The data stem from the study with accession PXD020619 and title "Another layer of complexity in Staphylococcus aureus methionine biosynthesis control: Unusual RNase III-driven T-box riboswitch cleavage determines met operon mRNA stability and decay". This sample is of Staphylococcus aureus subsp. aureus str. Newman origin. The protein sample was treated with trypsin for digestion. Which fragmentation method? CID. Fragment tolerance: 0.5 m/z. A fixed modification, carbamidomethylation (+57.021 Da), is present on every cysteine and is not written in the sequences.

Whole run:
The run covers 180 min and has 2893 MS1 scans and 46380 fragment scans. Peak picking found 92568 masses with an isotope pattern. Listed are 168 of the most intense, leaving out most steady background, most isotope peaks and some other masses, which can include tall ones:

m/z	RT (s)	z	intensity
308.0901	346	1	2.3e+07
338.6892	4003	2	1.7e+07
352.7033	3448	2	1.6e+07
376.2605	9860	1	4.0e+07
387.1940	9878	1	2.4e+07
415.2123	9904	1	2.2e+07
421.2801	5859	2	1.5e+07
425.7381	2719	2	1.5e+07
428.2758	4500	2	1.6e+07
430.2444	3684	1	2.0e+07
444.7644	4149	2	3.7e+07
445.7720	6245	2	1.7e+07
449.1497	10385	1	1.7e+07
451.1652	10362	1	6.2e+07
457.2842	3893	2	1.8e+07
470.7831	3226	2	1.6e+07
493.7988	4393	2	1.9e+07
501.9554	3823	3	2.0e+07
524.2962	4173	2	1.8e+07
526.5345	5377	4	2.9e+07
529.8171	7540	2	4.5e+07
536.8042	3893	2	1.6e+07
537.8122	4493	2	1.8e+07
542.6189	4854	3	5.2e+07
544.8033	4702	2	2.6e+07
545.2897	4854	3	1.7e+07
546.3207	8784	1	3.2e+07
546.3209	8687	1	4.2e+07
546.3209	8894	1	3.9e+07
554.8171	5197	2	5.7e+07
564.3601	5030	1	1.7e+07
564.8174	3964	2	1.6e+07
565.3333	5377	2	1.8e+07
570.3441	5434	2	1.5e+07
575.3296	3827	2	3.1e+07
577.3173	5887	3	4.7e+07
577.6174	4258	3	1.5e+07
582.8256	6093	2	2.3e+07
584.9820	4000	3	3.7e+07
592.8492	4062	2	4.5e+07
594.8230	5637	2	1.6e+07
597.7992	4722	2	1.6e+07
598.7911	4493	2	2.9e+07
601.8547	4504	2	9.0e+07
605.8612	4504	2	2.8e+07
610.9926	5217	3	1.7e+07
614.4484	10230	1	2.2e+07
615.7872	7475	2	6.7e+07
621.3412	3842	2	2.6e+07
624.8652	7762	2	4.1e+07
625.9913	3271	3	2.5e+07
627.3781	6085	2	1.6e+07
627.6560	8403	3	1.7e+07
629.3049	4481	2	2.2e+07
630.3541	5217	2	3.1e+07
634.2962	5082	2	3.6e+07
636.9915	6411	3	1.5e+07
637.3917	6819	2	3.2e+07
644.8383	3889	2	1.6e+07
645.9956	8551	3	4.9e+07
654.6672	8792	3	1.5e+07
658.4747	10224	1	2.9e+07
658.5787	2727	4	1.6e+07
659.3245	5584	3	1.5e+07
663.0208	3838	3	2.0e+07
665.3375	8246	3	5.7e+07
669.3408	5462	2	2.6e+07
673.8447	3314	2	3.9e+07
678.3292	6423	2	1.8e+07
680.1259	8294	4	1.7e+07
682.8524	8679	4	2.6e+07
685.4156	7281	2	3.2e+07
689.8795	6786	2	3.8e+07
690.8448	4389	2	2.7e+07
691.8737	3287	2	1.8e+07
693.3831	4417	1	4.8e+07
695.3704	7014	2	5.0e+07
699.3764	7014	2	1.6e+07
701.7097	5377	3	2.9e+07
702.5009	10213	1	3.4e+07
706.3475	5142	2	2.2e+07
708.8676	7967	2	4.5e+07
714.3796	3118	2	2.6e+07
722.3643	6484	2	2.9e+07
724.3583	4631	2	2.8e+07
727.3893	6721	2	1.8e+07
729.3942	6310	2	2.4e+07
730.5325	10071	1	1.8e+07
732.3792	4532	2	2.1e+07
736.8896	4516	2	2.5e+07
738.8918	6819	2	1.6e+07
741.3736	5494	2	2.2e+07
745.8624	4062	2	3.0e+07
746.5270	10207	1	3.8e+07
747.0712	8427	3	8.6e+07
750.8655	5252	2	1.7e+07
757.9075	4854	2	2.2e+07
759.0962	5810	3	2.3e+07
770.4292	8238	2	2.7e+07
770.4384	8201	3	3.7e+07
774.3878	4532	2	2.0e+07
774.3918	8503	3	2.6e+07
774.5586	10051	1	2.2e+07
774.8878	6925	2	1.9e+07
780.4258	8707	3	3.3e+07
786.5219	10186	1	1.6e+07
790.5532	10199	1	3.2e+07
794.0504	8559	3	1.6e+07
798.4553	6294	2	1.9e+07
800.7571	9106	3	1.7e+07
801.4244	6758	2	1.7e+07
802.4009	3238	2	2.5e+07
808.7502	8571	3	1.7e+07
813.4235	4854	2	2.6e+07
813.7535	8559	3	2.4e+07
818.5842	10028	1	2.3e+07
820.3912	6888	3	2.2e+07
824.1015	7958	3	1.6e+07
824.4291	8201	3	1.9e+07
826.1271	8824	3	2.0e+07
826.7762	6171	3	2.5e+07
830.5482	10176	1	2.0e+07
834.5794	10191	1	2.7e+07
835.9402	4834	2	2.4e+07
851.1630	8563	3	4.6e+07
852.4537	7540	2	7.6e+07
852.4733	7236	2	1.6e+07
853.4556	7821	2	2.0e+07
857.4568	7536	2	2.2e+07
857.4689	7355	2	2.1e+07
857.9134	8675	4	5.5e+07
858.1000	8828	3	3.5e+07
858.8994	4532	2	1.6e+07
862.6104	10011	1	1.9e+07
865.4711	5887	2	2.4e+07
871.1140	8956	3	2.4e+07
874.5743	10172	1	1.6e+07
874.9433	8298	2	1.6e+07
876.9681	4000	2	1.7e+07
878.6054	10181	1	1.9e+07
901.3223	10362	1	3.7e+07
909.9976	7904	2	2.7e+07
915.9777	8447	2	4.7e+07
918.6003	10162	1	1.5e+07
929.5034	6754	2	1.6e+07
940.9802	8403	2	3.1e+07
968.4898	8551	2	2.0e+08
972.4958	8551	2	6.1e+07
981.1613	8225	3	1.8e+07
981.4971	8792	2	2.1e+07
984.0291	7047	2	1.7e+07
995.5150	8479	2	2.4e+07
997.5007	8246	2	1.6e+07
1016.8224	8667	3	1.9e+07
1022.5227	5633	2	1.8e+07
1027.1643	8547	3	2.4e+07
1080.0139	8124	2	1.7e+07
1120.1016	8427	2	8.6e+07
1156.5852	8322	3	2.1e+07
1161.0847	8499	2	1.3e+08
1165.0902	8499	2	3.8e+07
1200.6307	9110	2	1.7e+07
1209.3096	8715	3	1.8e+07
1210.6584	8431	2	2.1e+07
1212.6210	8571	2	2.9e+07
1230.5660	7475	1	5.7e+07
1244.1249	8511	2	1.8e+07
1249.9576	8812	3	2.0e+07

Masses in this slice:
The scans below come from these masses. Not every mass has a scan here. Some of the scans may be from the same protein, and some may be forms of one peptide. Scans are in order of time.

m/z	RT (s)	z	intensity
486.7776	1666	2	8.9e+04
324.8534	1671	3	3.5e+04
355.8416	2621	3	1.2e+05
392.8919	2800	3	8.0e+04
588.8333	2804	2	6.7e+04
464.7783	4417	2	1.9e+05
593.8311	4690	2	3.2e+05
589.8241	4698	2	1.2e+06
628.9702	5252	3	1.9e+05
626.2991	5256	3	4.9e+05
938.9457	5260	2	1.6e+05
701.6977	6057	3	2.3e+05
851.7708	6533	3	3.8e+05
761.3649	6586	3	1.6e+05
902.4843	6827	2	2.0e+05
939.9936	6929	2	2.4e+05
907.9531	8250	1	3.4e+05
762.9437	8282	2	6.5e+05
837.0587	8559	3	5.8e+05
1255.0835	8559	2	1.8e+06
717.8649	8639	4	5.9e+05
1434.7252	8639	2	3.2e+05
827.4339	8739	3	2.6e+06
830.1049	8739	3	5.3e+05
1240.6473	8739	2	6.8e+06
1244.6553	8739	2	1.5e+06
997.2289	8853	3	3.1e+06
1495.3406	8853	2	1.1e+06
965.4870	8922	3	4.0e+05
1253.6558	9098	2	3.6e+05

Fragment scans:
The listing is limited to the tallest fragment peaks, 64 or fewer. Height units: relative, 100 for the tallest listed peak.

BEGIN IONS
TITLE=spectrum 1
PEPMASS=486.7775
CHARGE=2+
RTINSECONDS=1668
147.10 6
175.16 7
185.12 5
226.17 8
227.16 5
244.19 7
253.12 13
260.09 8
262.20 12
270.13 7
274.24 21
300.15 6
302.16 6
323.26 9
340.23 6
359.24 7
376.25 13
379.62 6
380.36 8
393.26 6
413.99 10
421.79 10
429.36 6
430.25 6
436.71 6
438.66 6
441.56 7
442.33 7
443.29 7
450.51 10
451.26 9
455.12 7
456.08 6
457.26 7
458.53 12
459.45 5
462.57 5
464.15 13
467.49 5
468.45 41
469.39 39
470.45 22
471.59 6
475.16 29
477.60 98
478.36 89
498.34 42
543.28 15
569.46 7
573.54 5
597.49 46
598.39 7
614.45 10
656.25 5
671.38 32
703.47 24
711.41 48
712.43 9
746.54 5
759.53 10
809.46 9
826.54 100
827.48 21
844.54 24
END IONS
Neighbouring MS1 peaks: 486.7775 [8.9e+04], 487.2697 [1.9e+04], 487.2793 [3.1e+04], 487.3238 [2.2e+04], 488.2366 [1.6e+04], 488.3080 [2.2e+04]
First choice: LRVEVNDK
Probability correct: 99%
From: PTS system glucose-specific EIICBA component (ptsG, A6QDH3)
Fragment matches: 826.54 b7, 477.60 parent-H2O 2+, 711.41 b6, 597.49 b5, 498.34 b4, 475.16 y4, 703.47 y6, 827.48 b7 M+1, 253.12 b2-NH3, 376.25 y3, 262.20 y2, 413.99 b7 2+, 712.43 b6 M+1, 809.46 b7-NH3, 457.26 y4-H2O, 359.24 y3-NH3, 569.46 a5, 244.19 y2-H2O, 598.39 b5 M+1, 430.25 y7 2+, 147.10 y1

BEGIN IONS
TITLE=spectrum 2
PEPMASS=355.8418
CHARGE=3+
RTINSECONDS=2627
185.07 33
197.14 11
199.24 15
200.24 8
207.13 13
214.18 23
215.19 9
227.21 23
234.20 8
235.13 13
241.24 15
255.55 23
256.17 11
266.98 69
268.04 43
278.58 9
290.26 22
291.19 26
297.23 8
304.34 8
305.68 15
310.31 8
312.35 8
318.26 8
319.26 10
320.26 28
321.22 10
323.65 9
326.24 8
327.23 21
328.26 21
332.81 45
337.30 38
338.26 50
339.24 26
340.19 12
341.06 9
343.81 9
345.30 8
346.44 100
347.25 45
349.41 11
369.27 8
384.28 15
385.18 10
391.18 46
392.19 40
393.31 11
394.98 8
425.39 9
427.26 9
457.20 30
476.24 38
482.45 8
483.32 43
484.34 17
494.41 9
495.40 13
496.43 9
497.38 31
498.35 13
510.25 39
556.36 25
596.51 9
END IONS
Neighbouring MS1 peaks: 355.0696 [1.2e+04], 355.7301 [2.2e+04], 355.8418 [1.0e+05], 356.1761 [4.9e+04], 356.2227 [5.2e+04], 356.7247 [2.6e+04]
First choice: GGAVGPAEHDR
Probability correct: 25%
From: Uncharacterized protein (QU38_01860, A0AA40JQ67), if the peptide is right
Fragment matches: 391.18 y7 2+, 510.25 b7, 476.24 y9 2+, 337.30 y10 3+, 320.26 b8 2+, 556.36 y4, 290.26 y2, 427.26 y3, 318.26 y9 3+

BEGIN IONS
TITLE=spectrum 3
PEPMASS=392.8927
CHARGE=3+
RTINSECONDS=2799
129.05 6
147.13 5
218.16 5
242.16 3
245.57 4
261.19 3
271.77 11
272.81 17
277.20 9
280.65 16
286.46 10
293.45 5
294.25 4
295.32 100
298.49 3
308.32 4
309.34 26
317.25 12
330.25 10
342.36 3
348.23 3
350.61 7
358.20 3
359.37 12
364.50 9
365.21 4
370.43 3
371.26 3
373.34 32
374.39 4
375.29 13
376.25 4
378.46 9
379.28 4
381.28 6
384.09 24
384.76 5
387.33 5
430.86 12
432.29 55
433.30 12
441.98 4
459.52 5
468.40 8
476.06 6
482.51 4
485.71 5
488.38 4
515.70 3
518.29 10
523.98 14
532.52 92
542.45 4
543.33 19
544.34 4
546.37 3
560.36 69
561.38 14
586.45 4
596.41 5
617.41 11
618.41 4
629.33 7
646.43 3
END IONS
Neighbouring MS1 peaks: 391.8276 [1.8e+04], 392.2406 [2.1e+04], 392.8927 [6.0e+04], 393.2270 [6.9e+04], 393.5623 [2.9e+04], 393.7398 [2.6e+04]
First choice: IKEFVQDVAK
Probability correct: 99%
From: Uncharacterized protein (NWMN_2035, A0A0H3KE56)
Fragment matches: 532.52 y9 2+, 560.36 y5, 432.29 y4, 373.34 b6 2+, 309.34 b5 2+, 543.33 y5-NH3, 280.65 y5 2+, 561.38 y5 M+1, 433.30 y4 M+1, 430.86 b7 2+, 317.25 y3, 617.41 b5, 271.77 y5-H2O 2+, 518.29 b4, 330.25 y6 2+, 468.40 y8 2+, 218.16 y2, 147.13 y1, 618.41 b5 M+1, 544.34 y5-NH3 M+1, 371.26 b3, 242.16 b2

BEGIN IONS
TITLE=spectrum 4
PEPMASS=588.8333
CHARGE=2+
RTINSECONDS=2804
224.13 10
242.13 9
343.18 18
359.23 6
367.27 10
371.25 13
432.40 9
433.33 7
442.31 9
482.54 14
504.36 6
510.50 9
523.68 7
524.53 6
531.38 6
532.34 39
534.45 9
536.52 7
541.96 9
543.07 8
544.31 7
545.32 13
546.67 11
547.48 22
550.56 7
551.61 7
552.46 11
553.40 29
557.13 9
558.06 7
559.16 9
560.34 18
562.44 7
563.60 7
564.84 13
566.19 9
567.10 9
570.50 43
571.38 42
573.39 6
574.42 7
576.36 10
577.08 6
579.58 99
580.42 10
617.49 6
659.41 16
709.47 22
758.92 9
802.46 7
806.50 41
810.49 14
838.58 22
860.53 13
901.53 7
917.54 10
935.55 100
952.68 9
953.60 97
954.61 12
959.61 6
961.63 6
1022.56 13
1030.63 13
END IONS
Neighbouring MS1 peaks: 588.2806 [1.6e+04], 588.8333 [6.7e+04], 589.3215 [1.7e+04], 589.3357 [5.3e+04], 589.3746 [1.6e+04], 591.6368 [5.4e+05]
The same neutral mass as scan 3, in a different charge state and at about the same time. Recurring here: scan 3's b2, b3, b5, y4, y5 and y9 2+.
First choice: IKEFVQDVAK
Probability correct: 99%
From: Uncharacterized protein (NWMN_2035, A0A0H3KE56)
Fragment matches: 935.55 y8, 579.58 parent-H2O 2+, 806.50 y7, 532.34 y9 2+, 560.34 y5, 659.41 y6, 371.25 b3, 1030.63 b9, 860.53 b7, 917.54 y8-H2O, 242.13 b2, 432.40 y4, 959.61 b8, 617.49 b5

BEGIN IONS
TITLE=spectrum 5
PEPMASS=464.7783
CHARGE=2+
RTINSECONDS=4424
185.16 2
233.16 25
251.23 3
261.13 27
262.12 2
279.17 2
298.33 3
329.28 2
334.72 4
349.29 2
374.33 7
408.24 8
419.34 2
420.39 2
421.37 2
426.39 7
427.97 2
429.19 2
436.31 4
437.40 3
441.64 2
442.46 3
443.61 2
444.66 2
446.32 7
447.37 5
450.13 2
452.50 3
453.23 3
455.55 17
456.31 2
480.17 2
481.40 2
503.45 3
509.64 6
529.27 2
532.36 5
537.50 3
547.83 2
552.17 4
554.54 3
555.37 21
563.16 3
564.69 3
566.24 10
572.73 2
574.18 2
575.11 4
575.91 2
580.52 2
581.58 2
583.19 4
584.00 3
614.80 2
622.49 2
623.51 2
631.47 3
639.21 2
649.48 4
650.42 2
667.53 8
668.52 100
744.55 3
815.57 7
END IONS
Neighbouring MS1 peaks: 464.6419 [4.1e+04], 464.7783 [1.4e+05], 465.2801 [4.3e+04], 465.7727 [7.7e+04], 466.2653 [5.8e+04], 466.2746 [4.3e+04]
First choice: IFIEQIR[Label:13C(6)15N(4)]
Probability correct: 99%
From: PTS system glucose-specific EIICBA component (ptsG, A6QDH3)
Fragment matches: 668.52 y5, 261.13 b2, 233.16 a2, 555.37 y4, 455.55 parent-H2O 2+, 815.57 y6, 426.39 y3, 374.33 b3, 503.45 b4, 631.47 b5, 298.33 y2, 744.55 b6

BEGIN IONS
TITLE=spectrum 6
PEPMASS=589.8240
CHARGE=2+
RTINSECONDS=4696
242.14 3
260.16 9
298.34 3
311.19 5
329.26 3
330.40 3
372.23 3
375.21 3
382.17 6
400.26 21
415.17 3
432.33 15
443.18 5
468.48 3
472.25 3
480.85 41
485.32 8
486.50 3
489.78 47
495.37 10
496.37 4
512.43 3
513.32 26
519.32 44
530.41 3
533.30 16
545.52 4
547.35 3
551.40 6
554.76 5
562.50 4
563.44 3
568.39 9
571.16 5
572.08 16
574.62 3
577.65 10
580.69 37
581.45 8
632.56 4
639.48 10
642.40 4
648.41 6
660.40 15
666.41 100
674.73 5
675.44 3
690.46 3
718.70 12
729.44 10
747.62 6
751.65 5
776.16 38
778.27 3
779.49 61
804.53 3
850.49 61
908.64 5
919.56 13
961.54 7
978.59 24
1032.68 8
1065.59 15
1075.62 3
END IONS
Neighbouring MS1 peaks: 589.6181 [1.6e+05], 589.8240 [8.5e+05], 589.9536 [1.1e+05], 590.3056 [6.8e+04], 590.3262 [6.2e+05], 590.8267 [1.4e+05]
First choice: ISQALFSGDLK
Probability correct: 99%
From: Tyrosine--tRNA ligase (tyrS, A6QHR2)
Fragment matches: 666.41 y6, 779.49 y7, 850.49 y8, 489.78 y9 2+, 519.32 y5, 480.85 y9-H2O 2+, 580.69 parent-H2O 2+, 513.32 b5, 978.59 y9, 400.26 b4, 533.30 y10 2+, 432.33 y4, 1065.59 y10, 660.40 b6, 919.56 b9, 495.37 b5-H2O, 729.44 b7-H2O, 260.16 y2 or y5 2+, 485.32 a5, 1032.68 b10, 961.54 y9-NH3, 648.41 y6-H2O, 382.17 b4-H2O, 311.19 b3-H2O, 642.40 b6-H2O, 372.23 a4, 329.26 b3, 375.21 y3, 804.53 b8, 415.17 y4-NH3, 242.14 y2-H2O

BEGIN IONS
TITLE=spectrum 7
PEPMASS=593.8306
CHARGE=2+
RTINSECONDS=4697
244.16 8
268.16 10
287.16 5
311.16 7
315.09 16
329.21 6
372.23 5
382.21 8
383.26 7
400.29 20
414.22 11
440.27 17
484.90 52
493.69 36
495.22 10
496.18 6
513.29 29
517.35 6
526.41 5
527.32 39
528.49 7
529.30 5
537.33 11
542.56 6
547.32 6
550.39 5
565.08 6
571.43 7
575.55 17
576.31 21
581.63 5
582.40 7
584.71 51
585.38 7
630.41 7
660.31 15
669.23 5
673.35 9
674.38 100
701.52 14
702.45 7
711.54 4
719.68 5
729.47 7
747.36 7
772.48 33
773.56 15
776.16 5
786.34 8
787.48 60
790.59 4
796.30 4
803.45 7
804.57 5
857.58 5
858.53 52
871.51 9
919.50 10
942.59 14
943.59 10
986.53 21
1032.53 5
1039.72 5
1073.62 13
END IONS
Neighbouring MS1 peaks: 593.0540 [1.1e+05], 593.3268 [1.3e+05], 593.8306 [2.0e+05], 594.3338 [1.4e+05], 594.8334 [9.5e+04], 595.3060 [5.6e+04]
Against scan 6, this peptide measures about 8.01 Da heavier. Shared peaks include scan 6's b3, b4, b5, b6, b9 and b10. Moved by the same mass: scan 6's y4 to 440.27, y5 to 527.32, y6 to 674.38, y7 to 787.48, y8 to 858.53.
First choice: ISQALFSGDLK[Label:13C(6)15N(2)]
Probability correct: 99%
From: Tyrosine--tRNA ligase (tyrS, A6QHR2)
Fragment matches: 674.38 y6, 787.48 y7, 484.90 y9-H2O 2+, 858.53 y8, 584.71 parent-H2O 2+, 527.32 y5, 493.69 y9 2+, 513.29 b5, 986.53 y9, 400.29 b4, 440.27 y4, 660.31 b6, 1073.62 y10, 537.33 y10 2+, 268.16 y2, 919.50 b9, 495.22 b5-H2O, 382.21 b4-H2O, 528.49 y5 M+1, 747.36 b7, 311.16 b3-H2O, 729.47 b7-H2O, 329.21 b3, 372.23 a4, 1032.53 b10

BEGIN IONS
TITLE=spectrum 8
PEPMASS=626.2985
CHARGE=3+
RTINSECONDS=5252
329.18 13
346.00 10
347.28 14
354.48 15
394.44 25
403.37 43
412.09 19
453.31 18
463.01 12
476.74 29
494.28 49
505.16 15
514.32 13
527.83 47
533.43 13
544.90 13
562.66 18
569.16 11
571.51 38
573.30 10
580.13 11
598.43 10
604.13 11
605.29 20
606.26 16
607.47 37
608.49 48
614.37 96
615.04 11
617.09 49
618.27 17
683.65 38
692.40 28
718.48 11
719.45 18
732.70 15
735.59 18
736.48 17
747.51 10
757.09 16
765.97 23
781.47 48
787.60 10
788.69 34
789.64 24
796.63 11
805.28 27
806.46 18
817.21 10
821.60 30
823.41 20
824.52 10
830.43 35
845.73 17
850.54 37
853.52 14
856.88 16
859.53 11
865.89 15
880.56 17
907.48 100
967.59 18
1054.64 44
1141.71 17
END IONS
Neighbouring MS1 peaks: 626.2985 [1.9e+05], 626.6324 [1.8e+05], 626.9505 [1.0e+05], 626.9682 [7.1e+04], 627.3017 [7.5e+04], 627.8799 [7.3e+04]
First choice: QGEHGNISFGDQLFEAK
Probability correct: 99%
From: PTS system glucose-specific EIICBA component (ptsG, A6QDH3)
Fragment matches: 907.48 y8, 494.28 y4, 527.83 y9 2+, 1054.64 y9, 403.37 b8-H2O 2+, 571.51 y10 2+, 850.54 y7, 607.47 y5, 830.43 b15 2+, 821.60 b15-H2O 2+, 476.74 b9-H2O 2+, 692.40 b13 2+, 765.97 b14 2+, 823.41 b8, 605.29 b6-H2O, 735.59 y6, 1141.71 y10, 757.09 b14-H2O 2+, 865.89 b16 2+ or y16-H2O 2+, 347.28 y3, 514.32 b10 2+, 718.48 y6-NH3 or b7-H2O, 824.52 b8 M+1

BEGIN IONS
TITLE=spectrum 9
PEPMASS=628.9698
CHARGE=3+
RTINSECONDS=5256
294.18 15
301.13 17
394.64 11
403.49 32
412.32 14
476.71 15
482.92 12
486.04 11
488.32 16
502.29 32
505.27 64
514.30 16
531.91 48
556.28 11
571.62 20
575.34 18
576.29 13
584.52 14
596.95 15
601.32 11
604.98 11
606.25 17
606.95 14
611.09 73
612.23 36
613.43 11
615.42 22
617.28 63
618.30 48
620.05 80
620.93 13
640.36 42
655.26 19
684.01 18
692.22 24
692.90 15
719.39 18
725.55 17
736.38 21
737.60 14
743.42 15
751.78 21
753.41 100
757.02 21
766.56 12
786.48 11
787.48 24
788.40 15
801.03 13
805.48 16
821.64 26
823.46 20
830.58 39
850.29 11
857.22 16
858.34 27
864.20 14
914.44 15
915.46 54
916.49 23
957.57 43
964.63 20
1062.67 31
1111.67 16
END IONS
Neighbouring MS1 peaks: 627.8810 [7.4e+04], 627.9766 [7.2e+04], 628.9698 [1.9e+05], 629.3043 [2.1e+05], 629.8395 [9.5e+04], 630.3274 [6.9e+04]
Against scan 8, the neutral mass is about 8.01 Da heavier. The peaks in common include scan 8's b8, b10 2+ and b15 2+. Shifted by that mass: that scan's y4 to 502.29, y5 to 615.42, y6 to 743.42, y7 to 858.34, y8 to 915.46.
First choice: QGEHGNISFGDQLFEAK[Label:13C(6)15N(2)]
Probability correct: 99%
From: PTS system glucose-specific EIICBA component (ptsG, A6QDH3)
Fragment matches: 505.27 b10-H2O 2+, 915.46 y8, 531.91 y9 2+, 830.58 b15 2+, 502.29 y4, 1062.67 y9, 858.34 y7, 916.49 y8 M+1, 615.42 y5, 757.02 b14-H2O 2+, 736.38 b7, 823.46 b8, 575.34 y10 2+, 606.25 b6-NH3, 514.30 b10 2+, 743.42 y6, 476.71 b9-H2O 2+, 412.32 b8 2+, 486.04 b9 2+

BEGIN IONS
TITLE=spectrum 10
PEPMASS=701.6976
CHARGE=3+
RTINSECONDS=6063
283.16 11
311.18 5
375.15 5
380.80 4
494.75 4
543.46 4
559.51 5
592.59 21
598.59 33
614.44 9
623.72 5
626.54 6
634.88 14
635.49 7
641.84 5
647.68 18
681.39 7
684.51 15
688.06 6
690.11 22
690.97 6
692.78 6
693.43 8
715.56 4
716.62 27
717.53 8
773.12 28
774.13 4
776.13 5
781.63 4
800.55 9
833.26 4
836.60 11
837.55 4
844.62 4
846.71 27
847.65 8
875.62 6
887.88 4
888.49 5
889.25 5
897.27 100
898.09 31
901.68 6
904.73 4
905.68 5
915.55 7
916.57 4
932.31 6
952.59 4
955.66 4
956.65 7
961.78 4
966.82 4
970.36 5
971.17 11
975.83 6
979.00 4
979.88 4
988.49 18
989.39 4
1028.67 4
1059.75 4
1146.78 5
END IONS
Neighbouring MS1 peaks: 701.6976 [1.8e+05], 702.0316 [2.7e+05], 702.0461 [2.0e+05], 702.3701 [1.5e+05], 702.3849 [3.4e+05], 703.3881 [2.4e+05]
First choice: YFTFLGKEEIDRLEQSK
Probability correct: 99%
From: Tyrosine--tRNA ligase (tyrS, A6QHR2)
Fragment matches: 897.27 y15 2+, 598.59 y15 3+, 773.12 y13 2+, 846.71 y14 2+, 716.62 y12 2+, 647.68 y16 3+, 988.49 y8, 283.16 a2, 688.06 y11 2+, 875.62 y7, 311.18 b2, 989.39 y8 M+1, 979.00 b16 2+

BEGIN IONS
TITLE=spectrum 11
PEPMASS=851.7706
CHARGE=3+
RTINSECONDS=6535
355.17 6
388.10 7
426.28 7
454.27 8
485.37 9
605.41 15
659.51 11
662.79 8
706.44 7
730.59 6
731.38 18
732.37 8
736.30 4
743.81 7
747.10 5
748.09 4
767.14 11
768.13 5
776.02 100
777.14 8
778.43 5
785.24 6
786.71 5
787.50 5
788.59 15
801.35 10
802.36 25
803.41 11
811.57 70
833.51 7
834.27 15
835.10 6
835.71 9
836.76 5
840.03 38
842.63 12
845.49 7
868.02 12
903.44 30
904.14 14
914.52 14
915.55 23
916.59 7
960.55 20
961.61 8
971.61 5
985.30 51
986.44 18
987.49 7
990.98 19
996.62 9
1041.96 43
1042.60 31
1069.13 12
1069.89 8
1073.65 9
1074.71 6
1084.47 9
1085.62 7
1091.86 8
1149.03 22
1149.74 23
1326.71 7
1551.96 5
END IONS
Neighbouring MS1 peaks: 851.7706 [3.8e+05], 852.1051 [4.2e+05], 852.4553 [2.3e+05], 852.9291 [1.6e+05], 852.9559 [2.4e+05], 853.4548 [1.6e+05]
First choice: QQDVNYALAPEDK[Label:13C(6)15N(2)]IDGEFTIIR[Label:13C(6)15N(4)]
Probability correct: 99%
From: Tyrosine--tRNA ligase (tyrS, A6QHR2)
Fragment matches: 776.02 y13 2+, 811.57 y14 2+, 985.30 y17 2+, 1041.96 y18 2+, 903.44 y16 2+, 802.36 b7-NH3 or y14-H2O 2+, 915.55 b8-NH3, 1149.03 y20 2+, 960.55 y8, 731.38 b6-NH3, 605.41 y10 2+, 788.59 y6 or b14-H2O 2+, 914.52 b8-H2O, 868.02 y15 2+, 659.51 y5, 801.35 b7-H2O, 485.37 y12 3+, 1073.65 y9, 1091.86 y19 2+, 454.27 b4-NH3, 662.79 y11 2+, 961.61 y8 M+1, 732.37 b6-NH3 M+1, 916.59 b8-NH3 M+1, 1326.71 b12-H2O, 845.49 y7, 1074.71 y9 M+1, 355.17 b3-NH3

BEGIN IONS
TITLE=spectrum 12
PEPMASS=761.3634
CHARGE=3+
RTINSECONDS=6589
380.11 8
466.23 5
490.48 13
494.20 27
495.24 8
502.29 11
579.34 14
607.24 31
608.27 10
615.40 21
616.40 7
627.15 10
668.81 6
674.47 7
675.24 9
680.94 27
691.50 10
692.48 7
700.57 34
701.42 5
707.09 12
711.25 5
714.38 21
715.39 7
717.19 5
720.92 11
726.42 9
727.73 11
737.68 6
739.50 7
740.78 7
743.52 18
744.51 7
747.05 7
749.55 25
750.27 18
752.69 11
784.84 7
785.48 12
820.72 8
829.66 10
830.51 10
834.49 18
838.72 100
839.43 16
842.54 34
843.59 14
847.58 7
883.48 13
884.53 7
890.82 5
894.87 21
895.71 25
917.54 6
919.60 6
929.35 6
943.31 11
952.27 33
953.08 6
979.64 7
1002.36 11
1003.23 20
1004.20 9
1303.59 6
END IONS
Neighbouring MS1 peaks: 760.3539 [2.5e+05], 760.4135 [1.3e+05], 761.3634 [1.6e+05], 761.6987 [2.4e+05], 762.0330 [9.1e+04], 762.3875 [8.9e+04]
First choice: [Gln->pyro-Glu]-QMHNIFEFGTDHGAVLVNNR
Probability correct: 99%
From: Tyrosine--tRNA ligase (tyrS, A6QHR2)
Fragment matches: 838.72 y15 2+, 700.57 y13 2+, 842.54 y8, 952.27 y17 2+, 607.24 b5, 494.20 b4, 680.94 y18 3+, 749.55 b13 2+, 894.87 y16 2+, 714.38 y6, 615.40 y5, 834.49 b15 2+, 843.59 y8 M+1, 883.48 b7, 490.48 y9 2+, 785.48 y7, 720.92 b12 2+, 502.29 y4, 627.15 y12 2+, 829.66 y15-H2O 2+, 608.27 b5 M+1, 691.50 y13-H2O 2+, 495.24 b4 M+1, 380.11 b3, 784.84 b14 2+, 884.53 b7 M+1, 715.39 y6 M+1, 616.40 y5 M+1, 979.64 y9, 1303.59 b11, 466.23 a4

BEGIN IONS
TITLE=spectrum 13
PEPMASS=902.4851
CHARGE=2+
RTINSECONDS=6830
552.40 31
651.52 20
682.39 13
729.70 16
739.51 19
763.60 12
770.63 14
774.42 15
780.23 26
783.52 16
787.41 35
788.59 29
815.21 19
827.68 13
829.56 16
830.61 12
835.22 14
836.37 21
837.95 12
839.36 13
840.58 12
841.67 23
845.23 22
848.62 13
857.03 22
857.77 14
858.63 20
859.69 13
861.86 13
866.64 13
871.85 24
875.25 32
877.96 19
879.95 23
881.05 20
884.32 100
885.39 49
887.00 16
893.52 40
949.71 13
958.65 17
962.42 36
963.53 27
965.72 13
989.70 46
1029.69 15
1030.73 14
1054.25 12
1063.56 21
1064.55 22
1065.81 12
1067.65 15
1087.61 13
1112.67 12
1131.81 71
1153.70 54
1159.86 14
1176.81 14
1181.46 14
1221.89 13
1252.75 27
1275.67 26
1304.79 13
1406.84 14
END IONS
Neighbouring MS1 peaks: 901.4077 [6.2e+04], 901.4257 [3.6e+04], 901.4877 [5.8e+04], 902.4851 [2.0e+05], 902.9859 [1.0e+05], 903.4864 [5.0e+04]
First choice: unknown

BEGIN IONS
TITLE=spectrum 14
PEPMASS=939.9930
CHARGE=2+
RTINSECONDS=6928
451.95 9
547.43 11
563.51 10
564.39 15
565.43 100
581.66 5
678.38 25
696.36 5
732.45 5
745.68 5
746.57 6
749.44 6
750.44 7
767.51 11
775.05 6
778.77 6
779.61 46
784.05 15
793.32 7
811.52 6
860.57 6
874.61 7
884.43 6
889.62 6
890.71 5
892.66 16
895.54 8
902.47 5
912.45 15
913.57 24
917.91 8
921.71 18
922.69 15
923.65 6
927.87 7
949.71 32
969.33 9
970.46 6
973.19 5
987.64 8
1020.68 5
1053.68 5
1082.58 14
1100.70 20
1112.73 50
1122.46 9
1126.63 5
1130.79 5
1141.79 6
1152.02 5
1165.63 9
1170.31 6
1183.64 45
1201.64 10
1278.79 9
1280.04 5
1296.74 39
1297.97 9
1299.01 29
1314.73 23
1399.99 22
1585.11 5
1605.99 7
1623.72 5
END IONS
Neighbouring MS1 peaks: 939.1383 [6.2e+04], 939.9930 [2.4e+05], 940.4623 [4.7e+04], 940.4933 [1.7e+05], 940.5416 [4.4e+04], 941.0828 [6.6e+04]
First choice: MYGQTDAYGLTIPLVTK[Label:13C(6)15N(2)]
Probability correct: 99%
From: Tyrosine--tRNA ligase (tyrS, A6QHR2)
Fragment matches: 565.43 y5, 1112.73 y10, 779.61 y7, 1183.64 b11-H2O or y11, 1296.74 b12-H2O, 949.71 y9, 1299.01 y12, 678.38 b6-H2O, 1314.73 b12, 1399.99 y13, 1100.70 b10, 892.66 y8, 784.05 y15-H2O 2+, 564.39 b5-NH3, 912.45 b8-H2O, 1082.58 b10-H2O, 547.43 y5-H2O, 767.51 b7, 1201.64 b11, 750.44 b7-NH3, 1605.99 b15-H2O, 749.44 b7-H2O, 696.36 b6, 902.47 a8

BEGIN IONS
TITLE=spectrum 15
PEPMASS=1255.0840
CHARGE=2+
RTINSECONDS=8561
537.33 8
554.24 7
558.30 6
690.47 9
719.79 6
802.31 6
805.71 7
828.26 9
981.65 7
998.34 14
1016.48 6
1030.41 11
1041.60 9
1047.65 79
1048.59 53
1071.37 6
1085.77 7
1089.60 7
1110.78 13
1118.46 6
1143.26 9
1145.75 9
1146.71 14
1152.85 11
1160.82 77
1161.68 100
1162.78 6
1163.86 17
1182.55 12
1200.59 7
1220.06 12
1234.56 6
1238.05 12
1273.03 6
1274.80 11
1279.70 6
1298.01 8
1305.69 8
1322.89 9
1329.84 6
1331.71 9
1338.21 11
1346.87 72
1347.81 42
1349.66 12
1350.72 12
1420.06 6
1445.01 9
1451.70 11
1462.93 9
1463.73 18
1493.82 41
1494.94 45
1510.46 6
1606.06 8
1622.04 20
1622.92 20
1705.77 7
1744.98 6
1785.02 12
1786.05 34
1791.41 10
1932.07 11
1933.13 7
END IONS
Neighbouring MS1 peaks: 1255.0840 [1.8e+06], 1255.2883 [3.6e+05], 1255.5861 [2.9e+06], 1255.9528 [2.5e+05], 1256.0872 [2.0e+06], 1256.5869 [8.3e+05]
First choice: TSPYEFYQFWINQSDEDVIK
Probability correct: 90%
From: Tyrosine--tRNA ligase (tyrS, A6QHR2)
Fragment matches: 1047.65 y9, 1160.82 y10, 1346.87 y11, 1048.59 y9 M+1, 1494.94 y12 M+1, 1347.81 y11 M+1, 1493.82 y12, 1622.92 y13 M+1, 1622.04 y13, 1163.86 b9, 1146.71 b9-NH3, 1349.66 b10, 1350.72 b10 M+1, 1785.02 y14, 1932.07 y15, 1445.01 b11-H2O, 1462.93 b11, 1331.71 b10-H2O, 1145.75 b9-H2O, 805.71 y7, 1933.13 y15 M+1, 1329.84 y11-NH3, 1016.48 b8

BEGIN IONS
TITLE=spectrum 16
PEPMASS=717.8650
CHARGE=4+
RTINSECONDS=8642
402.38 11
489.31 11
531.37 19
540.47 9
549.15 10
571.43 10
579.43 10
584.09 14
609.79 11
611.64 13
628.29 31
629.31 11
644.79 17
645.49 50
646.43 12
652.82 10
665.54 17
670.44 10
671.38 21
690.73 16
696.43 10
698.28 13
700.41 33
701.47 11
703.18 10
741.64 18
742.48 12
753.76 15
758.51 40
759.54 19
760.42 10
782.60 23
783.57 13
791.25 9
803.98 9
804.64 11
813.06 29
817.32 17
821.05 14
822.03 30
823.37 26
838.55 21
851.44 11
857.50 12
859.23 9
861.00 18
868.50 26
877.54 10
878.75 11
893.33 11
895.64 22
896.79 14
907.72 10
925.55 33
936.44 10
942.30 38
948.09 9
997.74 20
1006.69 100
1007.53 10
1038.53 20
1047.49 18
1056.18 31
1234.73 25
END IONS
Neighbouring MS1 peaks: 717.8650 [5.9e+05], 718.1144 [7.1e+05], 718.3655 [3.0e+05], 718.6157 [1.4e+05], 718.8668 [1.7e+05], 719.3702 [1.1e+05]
First choice: IGMISEIVHLEETATEEEVLNELNR
Probability correct: 90%
From: Bifunctional protein FolD (folD, A6QFS2)
Fragment matches: 1006.69 b18 2+, 645.49 y5, 758.51 y6, 942.30 b17 2+, 1056.18 b19 2+, 997.74 b18-H2O 2+, 531.37 y4, 857.50 y7, 646.43 y5 M+1, 402.38 y3, 877.54 b16 2+

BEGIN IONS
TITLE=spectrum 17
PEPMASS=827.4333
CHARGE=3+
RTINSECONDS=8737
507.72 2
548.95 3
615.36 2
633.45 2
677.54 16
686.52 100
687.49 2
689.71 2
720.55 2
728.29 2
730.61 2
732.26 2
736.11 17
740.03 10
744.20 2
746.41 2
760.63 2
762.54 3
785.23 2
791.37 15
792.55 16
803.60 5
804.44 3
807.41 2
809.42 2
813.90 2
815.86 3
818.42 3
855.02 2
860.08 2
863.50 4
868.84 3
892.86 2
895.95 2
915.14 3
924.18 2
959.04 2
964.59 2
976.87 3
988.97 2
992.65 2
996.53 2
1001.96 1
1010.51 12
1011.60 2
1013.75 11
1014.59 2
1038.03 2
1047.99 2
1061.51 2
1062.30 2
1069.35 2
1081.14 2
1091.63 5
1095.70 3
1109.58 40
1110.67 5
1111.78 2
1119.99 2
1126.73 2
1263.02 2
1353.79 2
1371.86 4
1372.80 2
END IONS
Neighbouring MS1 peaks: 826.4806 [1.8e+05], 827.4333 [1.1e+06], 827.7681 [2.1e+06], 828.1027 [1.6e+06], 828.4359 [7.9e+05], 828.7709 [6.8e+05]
First choice: LYIDEQTFVPCTPLGIMEILK
Probability correct: 99%
From: Bifunctional protein FolD (folD, A6QFS2)
Fragment matches: 686.52 y12 2+, 1109.58 b9, 736.11 y13 2+, 677.54 y12-H2O 2+, 1010.51 b8, 1013.75 y9, 1091.63 b9-H2O, 803.60 y7, 1110.67 b9 M+1, 1371.86 y12, 863.50 b7, 762.54 b6, 804.44 y7 M+1, 915.14 y16-H2O 2+, 548.95 y10-H2O 2+, 1011.60 b8 M+1, 860.08 y15 2+, 992.65 b8-H2O, 1372.80 y12 M+1, 1014.59 y9 M+1

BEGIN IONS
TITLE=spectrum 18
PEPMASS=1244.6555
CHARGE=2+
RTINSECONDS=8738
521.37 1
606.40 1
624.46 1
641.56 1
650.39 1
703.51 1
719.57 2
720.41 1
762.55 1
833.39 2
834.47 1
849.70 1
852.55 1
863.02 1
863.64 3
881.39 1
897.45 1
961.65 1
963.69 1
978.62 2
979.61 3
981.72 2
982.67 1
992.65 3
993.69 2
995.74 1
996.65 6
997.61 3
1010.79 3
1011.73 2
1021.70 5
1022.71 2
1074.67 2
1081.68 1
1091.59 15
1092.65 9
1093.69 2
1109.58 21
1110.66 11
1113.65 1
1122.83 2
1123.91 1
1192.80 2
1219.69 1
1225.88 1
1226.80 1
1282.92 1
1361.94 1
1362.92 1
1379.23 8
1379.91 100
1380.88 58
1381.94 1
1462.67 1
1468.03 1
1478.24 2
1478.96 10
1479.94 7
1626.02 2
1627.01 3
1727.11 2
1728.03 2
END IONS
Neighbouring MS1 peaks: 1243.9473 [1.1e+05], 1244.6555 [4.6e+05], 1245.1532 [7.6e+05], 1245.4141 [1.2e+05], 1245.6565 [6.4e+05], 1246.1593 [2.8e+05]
Compared with scan 17, this peptide measures about 8.02 Da heavier. Recurring here: scan 17's b7, b8 and b9. Moved by the same mass: that scan's y9 to 1021.70, y12 to 1379.91.
First choice: LYIDEQTFVPCTPLGIMEILK[Label:13C(6)15N(2)]
Probability correct: 90%
From: Bifunctional protein FolD (folD, A6QFS2)
Fragment matches: 1379.91 y12, 1380.88 y12 M+1, 1109.58 b9, 1091.59 b9-H2O, 1110.66 b9 M+1, 1478.96 y13, 1479.94 y13 M+1, 1021.70 y9, 1010.79 b8, 992.65 b8-H2O, 863.64 b7, 1122.83 y10, 1626.02 y14, 1022.71 y9 M+1, 1011.73 b8 M+1, 1123.91 y10 M+1, 641.56 y5

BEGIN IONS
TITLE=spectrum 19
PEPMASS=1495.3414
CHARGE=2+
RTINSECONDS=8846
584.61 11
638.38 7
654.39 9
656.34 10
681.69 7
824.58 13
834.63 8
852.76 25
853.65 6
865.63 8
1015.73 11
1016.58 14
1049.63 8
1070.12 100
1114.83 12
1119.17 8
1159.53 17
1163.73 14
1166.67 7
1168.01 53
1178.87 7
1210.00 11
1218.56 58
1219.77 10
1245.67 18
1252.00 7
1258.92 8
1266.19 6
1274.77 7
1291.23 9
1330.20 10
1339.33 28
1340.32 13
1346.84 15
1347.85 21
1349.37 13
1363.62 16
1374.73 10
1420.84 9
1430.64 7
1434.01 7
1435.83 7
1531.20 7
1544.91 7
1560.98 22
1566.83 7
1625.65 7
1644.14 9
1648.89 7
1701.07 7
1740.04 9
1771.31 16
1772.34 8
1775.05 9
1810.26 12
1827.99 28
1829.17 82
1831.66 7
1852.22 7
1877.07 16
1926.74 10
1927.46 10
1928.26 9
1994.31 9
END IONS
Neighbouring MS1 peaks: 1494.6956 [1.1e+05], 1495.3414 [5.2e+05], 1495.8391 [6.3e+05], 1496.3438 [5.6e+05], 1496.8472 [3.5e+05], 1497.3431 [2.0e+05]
First choice: EIAGAITPVPGGVGPLTITMVLNNTLLAEK
Probability correct: 99%
From: Bifunctional protein FolD (folD, A6QFS2)
Fragment matches: 1218.56 y24 2+, 1168.01 y23 2+, 1827.99 y17, 852.76 b9, 1560.98 y14, 1245.67 y11, 1771.31 y16, 1346.84 y12, 824.58 a9, 1810.26 y17-H2O, 1114.83 y10, 1015.73 y9, 1374.73 y28 2+, 656.34 b7, 1644.14 b18, 834.63 b9-H2O, 1772.34 y16 M+1, 1119.17 y22 2+, 1274.77 y25 2+, 638.38 b7-H2O, 1531.20 b17, 853.65 b9 M+1

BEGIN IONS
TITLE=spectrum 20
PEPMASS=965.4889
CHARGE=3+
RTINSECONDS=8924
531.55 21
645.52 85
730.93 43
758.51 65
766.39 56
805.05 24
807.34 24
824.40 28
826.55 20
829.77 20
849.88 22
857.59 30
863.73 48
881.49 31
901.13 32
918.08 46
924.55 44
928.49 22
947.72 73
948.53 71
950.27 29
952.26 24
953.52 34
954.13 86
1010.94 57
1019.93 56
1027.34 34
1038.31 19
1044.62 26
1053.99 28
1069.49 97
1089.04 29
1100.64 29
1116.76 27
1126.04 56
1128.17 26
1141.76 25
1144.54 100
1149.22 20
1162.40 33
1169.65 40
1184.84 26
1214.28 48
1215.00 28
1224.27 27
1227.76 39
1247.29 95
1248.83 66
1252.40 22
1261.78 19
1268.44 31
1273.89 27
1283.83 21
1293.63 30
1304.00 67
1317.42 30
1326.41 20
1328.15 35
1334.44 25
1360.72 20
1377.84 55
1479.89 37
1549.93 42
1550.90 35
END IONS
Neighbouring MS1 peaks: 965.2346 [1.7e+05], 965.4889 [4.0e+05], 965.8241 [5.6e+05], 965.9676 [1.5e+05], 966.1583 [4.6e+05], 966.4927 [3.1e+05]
Compared with scan 16, this peptide measures about 26.01 Da heavier. Shared peaks include scan 16's y4, y5, y6 and y7. Moved by the same mass, divided by the ion's charge: that scan's b18 2+ to 1019.93, b19 2+ to 1069.49.
First choice: [Delta:H(2)C(2)]-IGMISEIVHLEETATEEEVLNELNR
Probability correct: 75%
From: Bifunctional protein FolD (folD, A6QFS2), if the peptide is right
Fragment matches: 1069.49 b19 2+, 1247.29 b22 2+, 645.52 y5, 1304.00 b23 2+, 1248.83 b11, 758.51 y6, 1126.04 b20 2+, 1019.93 b18 2+, 1377.84 b12, 1549.93 b14, 1227.76 y21 2+, 1550.90 b14 M+1, 857.59 y7, 1116.76 b20-H2O 2+, 531.55 y4, 1360.72 b24 2+

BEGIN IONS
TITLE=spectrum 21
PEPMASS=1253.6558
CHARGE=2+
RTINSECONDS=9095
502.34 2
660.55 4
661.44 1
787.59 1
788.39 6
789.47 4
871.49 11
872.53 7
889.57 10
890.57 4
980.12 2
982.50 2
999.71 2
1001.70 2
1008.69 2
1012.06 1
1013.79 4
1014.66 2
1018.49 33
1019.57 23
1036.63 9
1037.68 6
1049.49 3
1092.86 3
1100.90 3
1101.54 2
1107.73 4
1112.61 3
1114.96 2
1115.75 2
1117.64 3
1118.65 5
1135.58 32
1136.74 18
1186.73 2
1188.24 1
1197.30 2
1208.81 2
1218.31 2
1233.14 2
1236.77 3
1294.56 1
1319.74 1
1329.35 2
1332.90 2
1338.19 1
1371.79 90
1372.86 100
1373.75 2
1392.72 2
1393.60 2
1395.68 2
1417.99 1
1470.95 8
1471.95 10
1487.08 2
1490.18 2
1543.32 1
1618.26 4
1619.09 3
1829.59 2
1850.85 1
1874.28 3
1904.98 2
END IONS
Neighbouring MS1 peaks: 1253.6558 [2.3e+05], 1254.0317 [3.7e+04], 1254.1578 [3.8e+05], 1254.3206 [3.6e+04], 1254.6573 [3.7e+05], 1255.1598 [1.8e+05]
First choice: none found

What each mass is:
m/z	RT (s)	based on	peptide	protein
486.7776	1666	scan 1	LRVEVNDK	ptsG
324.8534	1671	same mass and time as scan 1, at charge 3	LRVEVNDK	ptsG
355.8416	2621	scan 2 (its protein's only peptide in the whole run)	GGAVGPAEHDR (only a guess)	Uncharacterized protein (A0AA40JQ67), if the peptide is right (rests on one peptide)
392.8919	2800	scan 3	IKEFVQDVAK	Uncharacterized protein (A0A0H3KE56)
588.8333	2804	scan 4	IKEFVQDVAK	Uncharacterized protein (A0A0H3KE56)
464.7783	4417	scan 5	IFIEQIR[Label:13C(6)15N(4)]	ptsG
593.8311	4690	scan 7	ISQALFSGDLK[Label:13C(6)15N(2)]	tyrS
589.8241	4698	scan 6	ISQALFSGDLK	tyrS
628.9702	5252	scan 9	QGEHGNISFGDQLFEAK[Label:13C(6)15N(2)]	ptsG
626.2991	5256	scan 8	QGEHGNISFGDQLFEAK	ptsG
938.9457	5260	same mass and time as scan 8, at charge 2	QGEHGNISFGDQLFEAK	ptsG
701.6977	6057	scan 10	YFTFLGKEEIDRLEQSK	tyrS
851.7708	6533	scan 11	QQDVNYALAPEDK[Label:13C(6)15N(2)]IDGEFTIIR[Label:13C(6)15N(4)]	tyrS
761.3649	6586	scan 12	[Gln->pyro-Glu]-QMHNIFEFGTDHGAVLVNNR	tyrS
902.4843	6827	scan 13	no label	-
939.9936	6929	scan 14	MYGQTDAYGLTIPLVTK[Label:13C(6)15N(2)]	tyrS
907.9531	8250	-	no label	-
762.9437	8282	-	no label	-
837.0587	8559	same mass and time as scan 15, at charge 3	TSPYEFYQFWINQSDEDVIK	tyrS
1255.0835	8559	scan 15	TSPYEFYQFWINQSDEDVIK	tyrS
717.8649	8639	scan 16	IGMISEIVHLEETATEEEVLNELNR	folD
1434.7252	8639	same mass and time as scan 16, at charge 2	IGMISEIVHLEETATEEEVLNELNR	folD
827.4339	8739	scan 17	LYIDEQTFVPCTPLGIMEILK	folD
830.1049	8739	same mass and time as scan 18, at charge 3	LYIDEQTFVPCTPLGIMEILK[Label:13C(6)15N(2)]	folD
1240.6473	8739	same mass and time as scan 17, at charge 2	LYIDEQTFVPCTPLGIMEILK	folD
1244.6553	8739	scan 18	LYIDEQTFVPCTPLGIMEILK[Label:13C(6)15N(2)]	folD
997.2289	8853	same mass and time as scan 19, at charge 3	EIAGAITPVPGGVGPLTITMVLNNTLLAEK	folD
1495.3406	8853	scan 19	EIAGAITPVPGGVGPLTITMVLNNTLLAEK	folD
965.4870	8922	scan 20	[Delta:H(2)C(2)]-IGMISEIVHLEETATEEEVLNELNR (uncertain)	folD, if the peptide is right
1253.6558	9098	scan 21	no label	-

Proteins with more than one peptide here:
- Scans 1, 5, 8 and 9: 3 peptides of PTS system glucose-specific EIICBA component (ptsG, A6QDH3). These scans cover residues 257-263, 451-458 and 665-681 of its 681 residues.
- Scans 6, 7, 10, 11, 12, 14 and 15: 6 peptides of Tyrosine--tRNA ligase (tyrS, A6QHR2). These scans cover residues 106-125, 210-226, 247-266, 270-286, 319-329 and 387-408 of its 420 residues.
- Scans 16, 17, 18 and 19: 3 peptides of Bifunctional protein FolD (folD, A6QFS2). These scans cover residues 60-84, 130-150 and 250-279 of its 286 residues. Scan 20 may belong here too.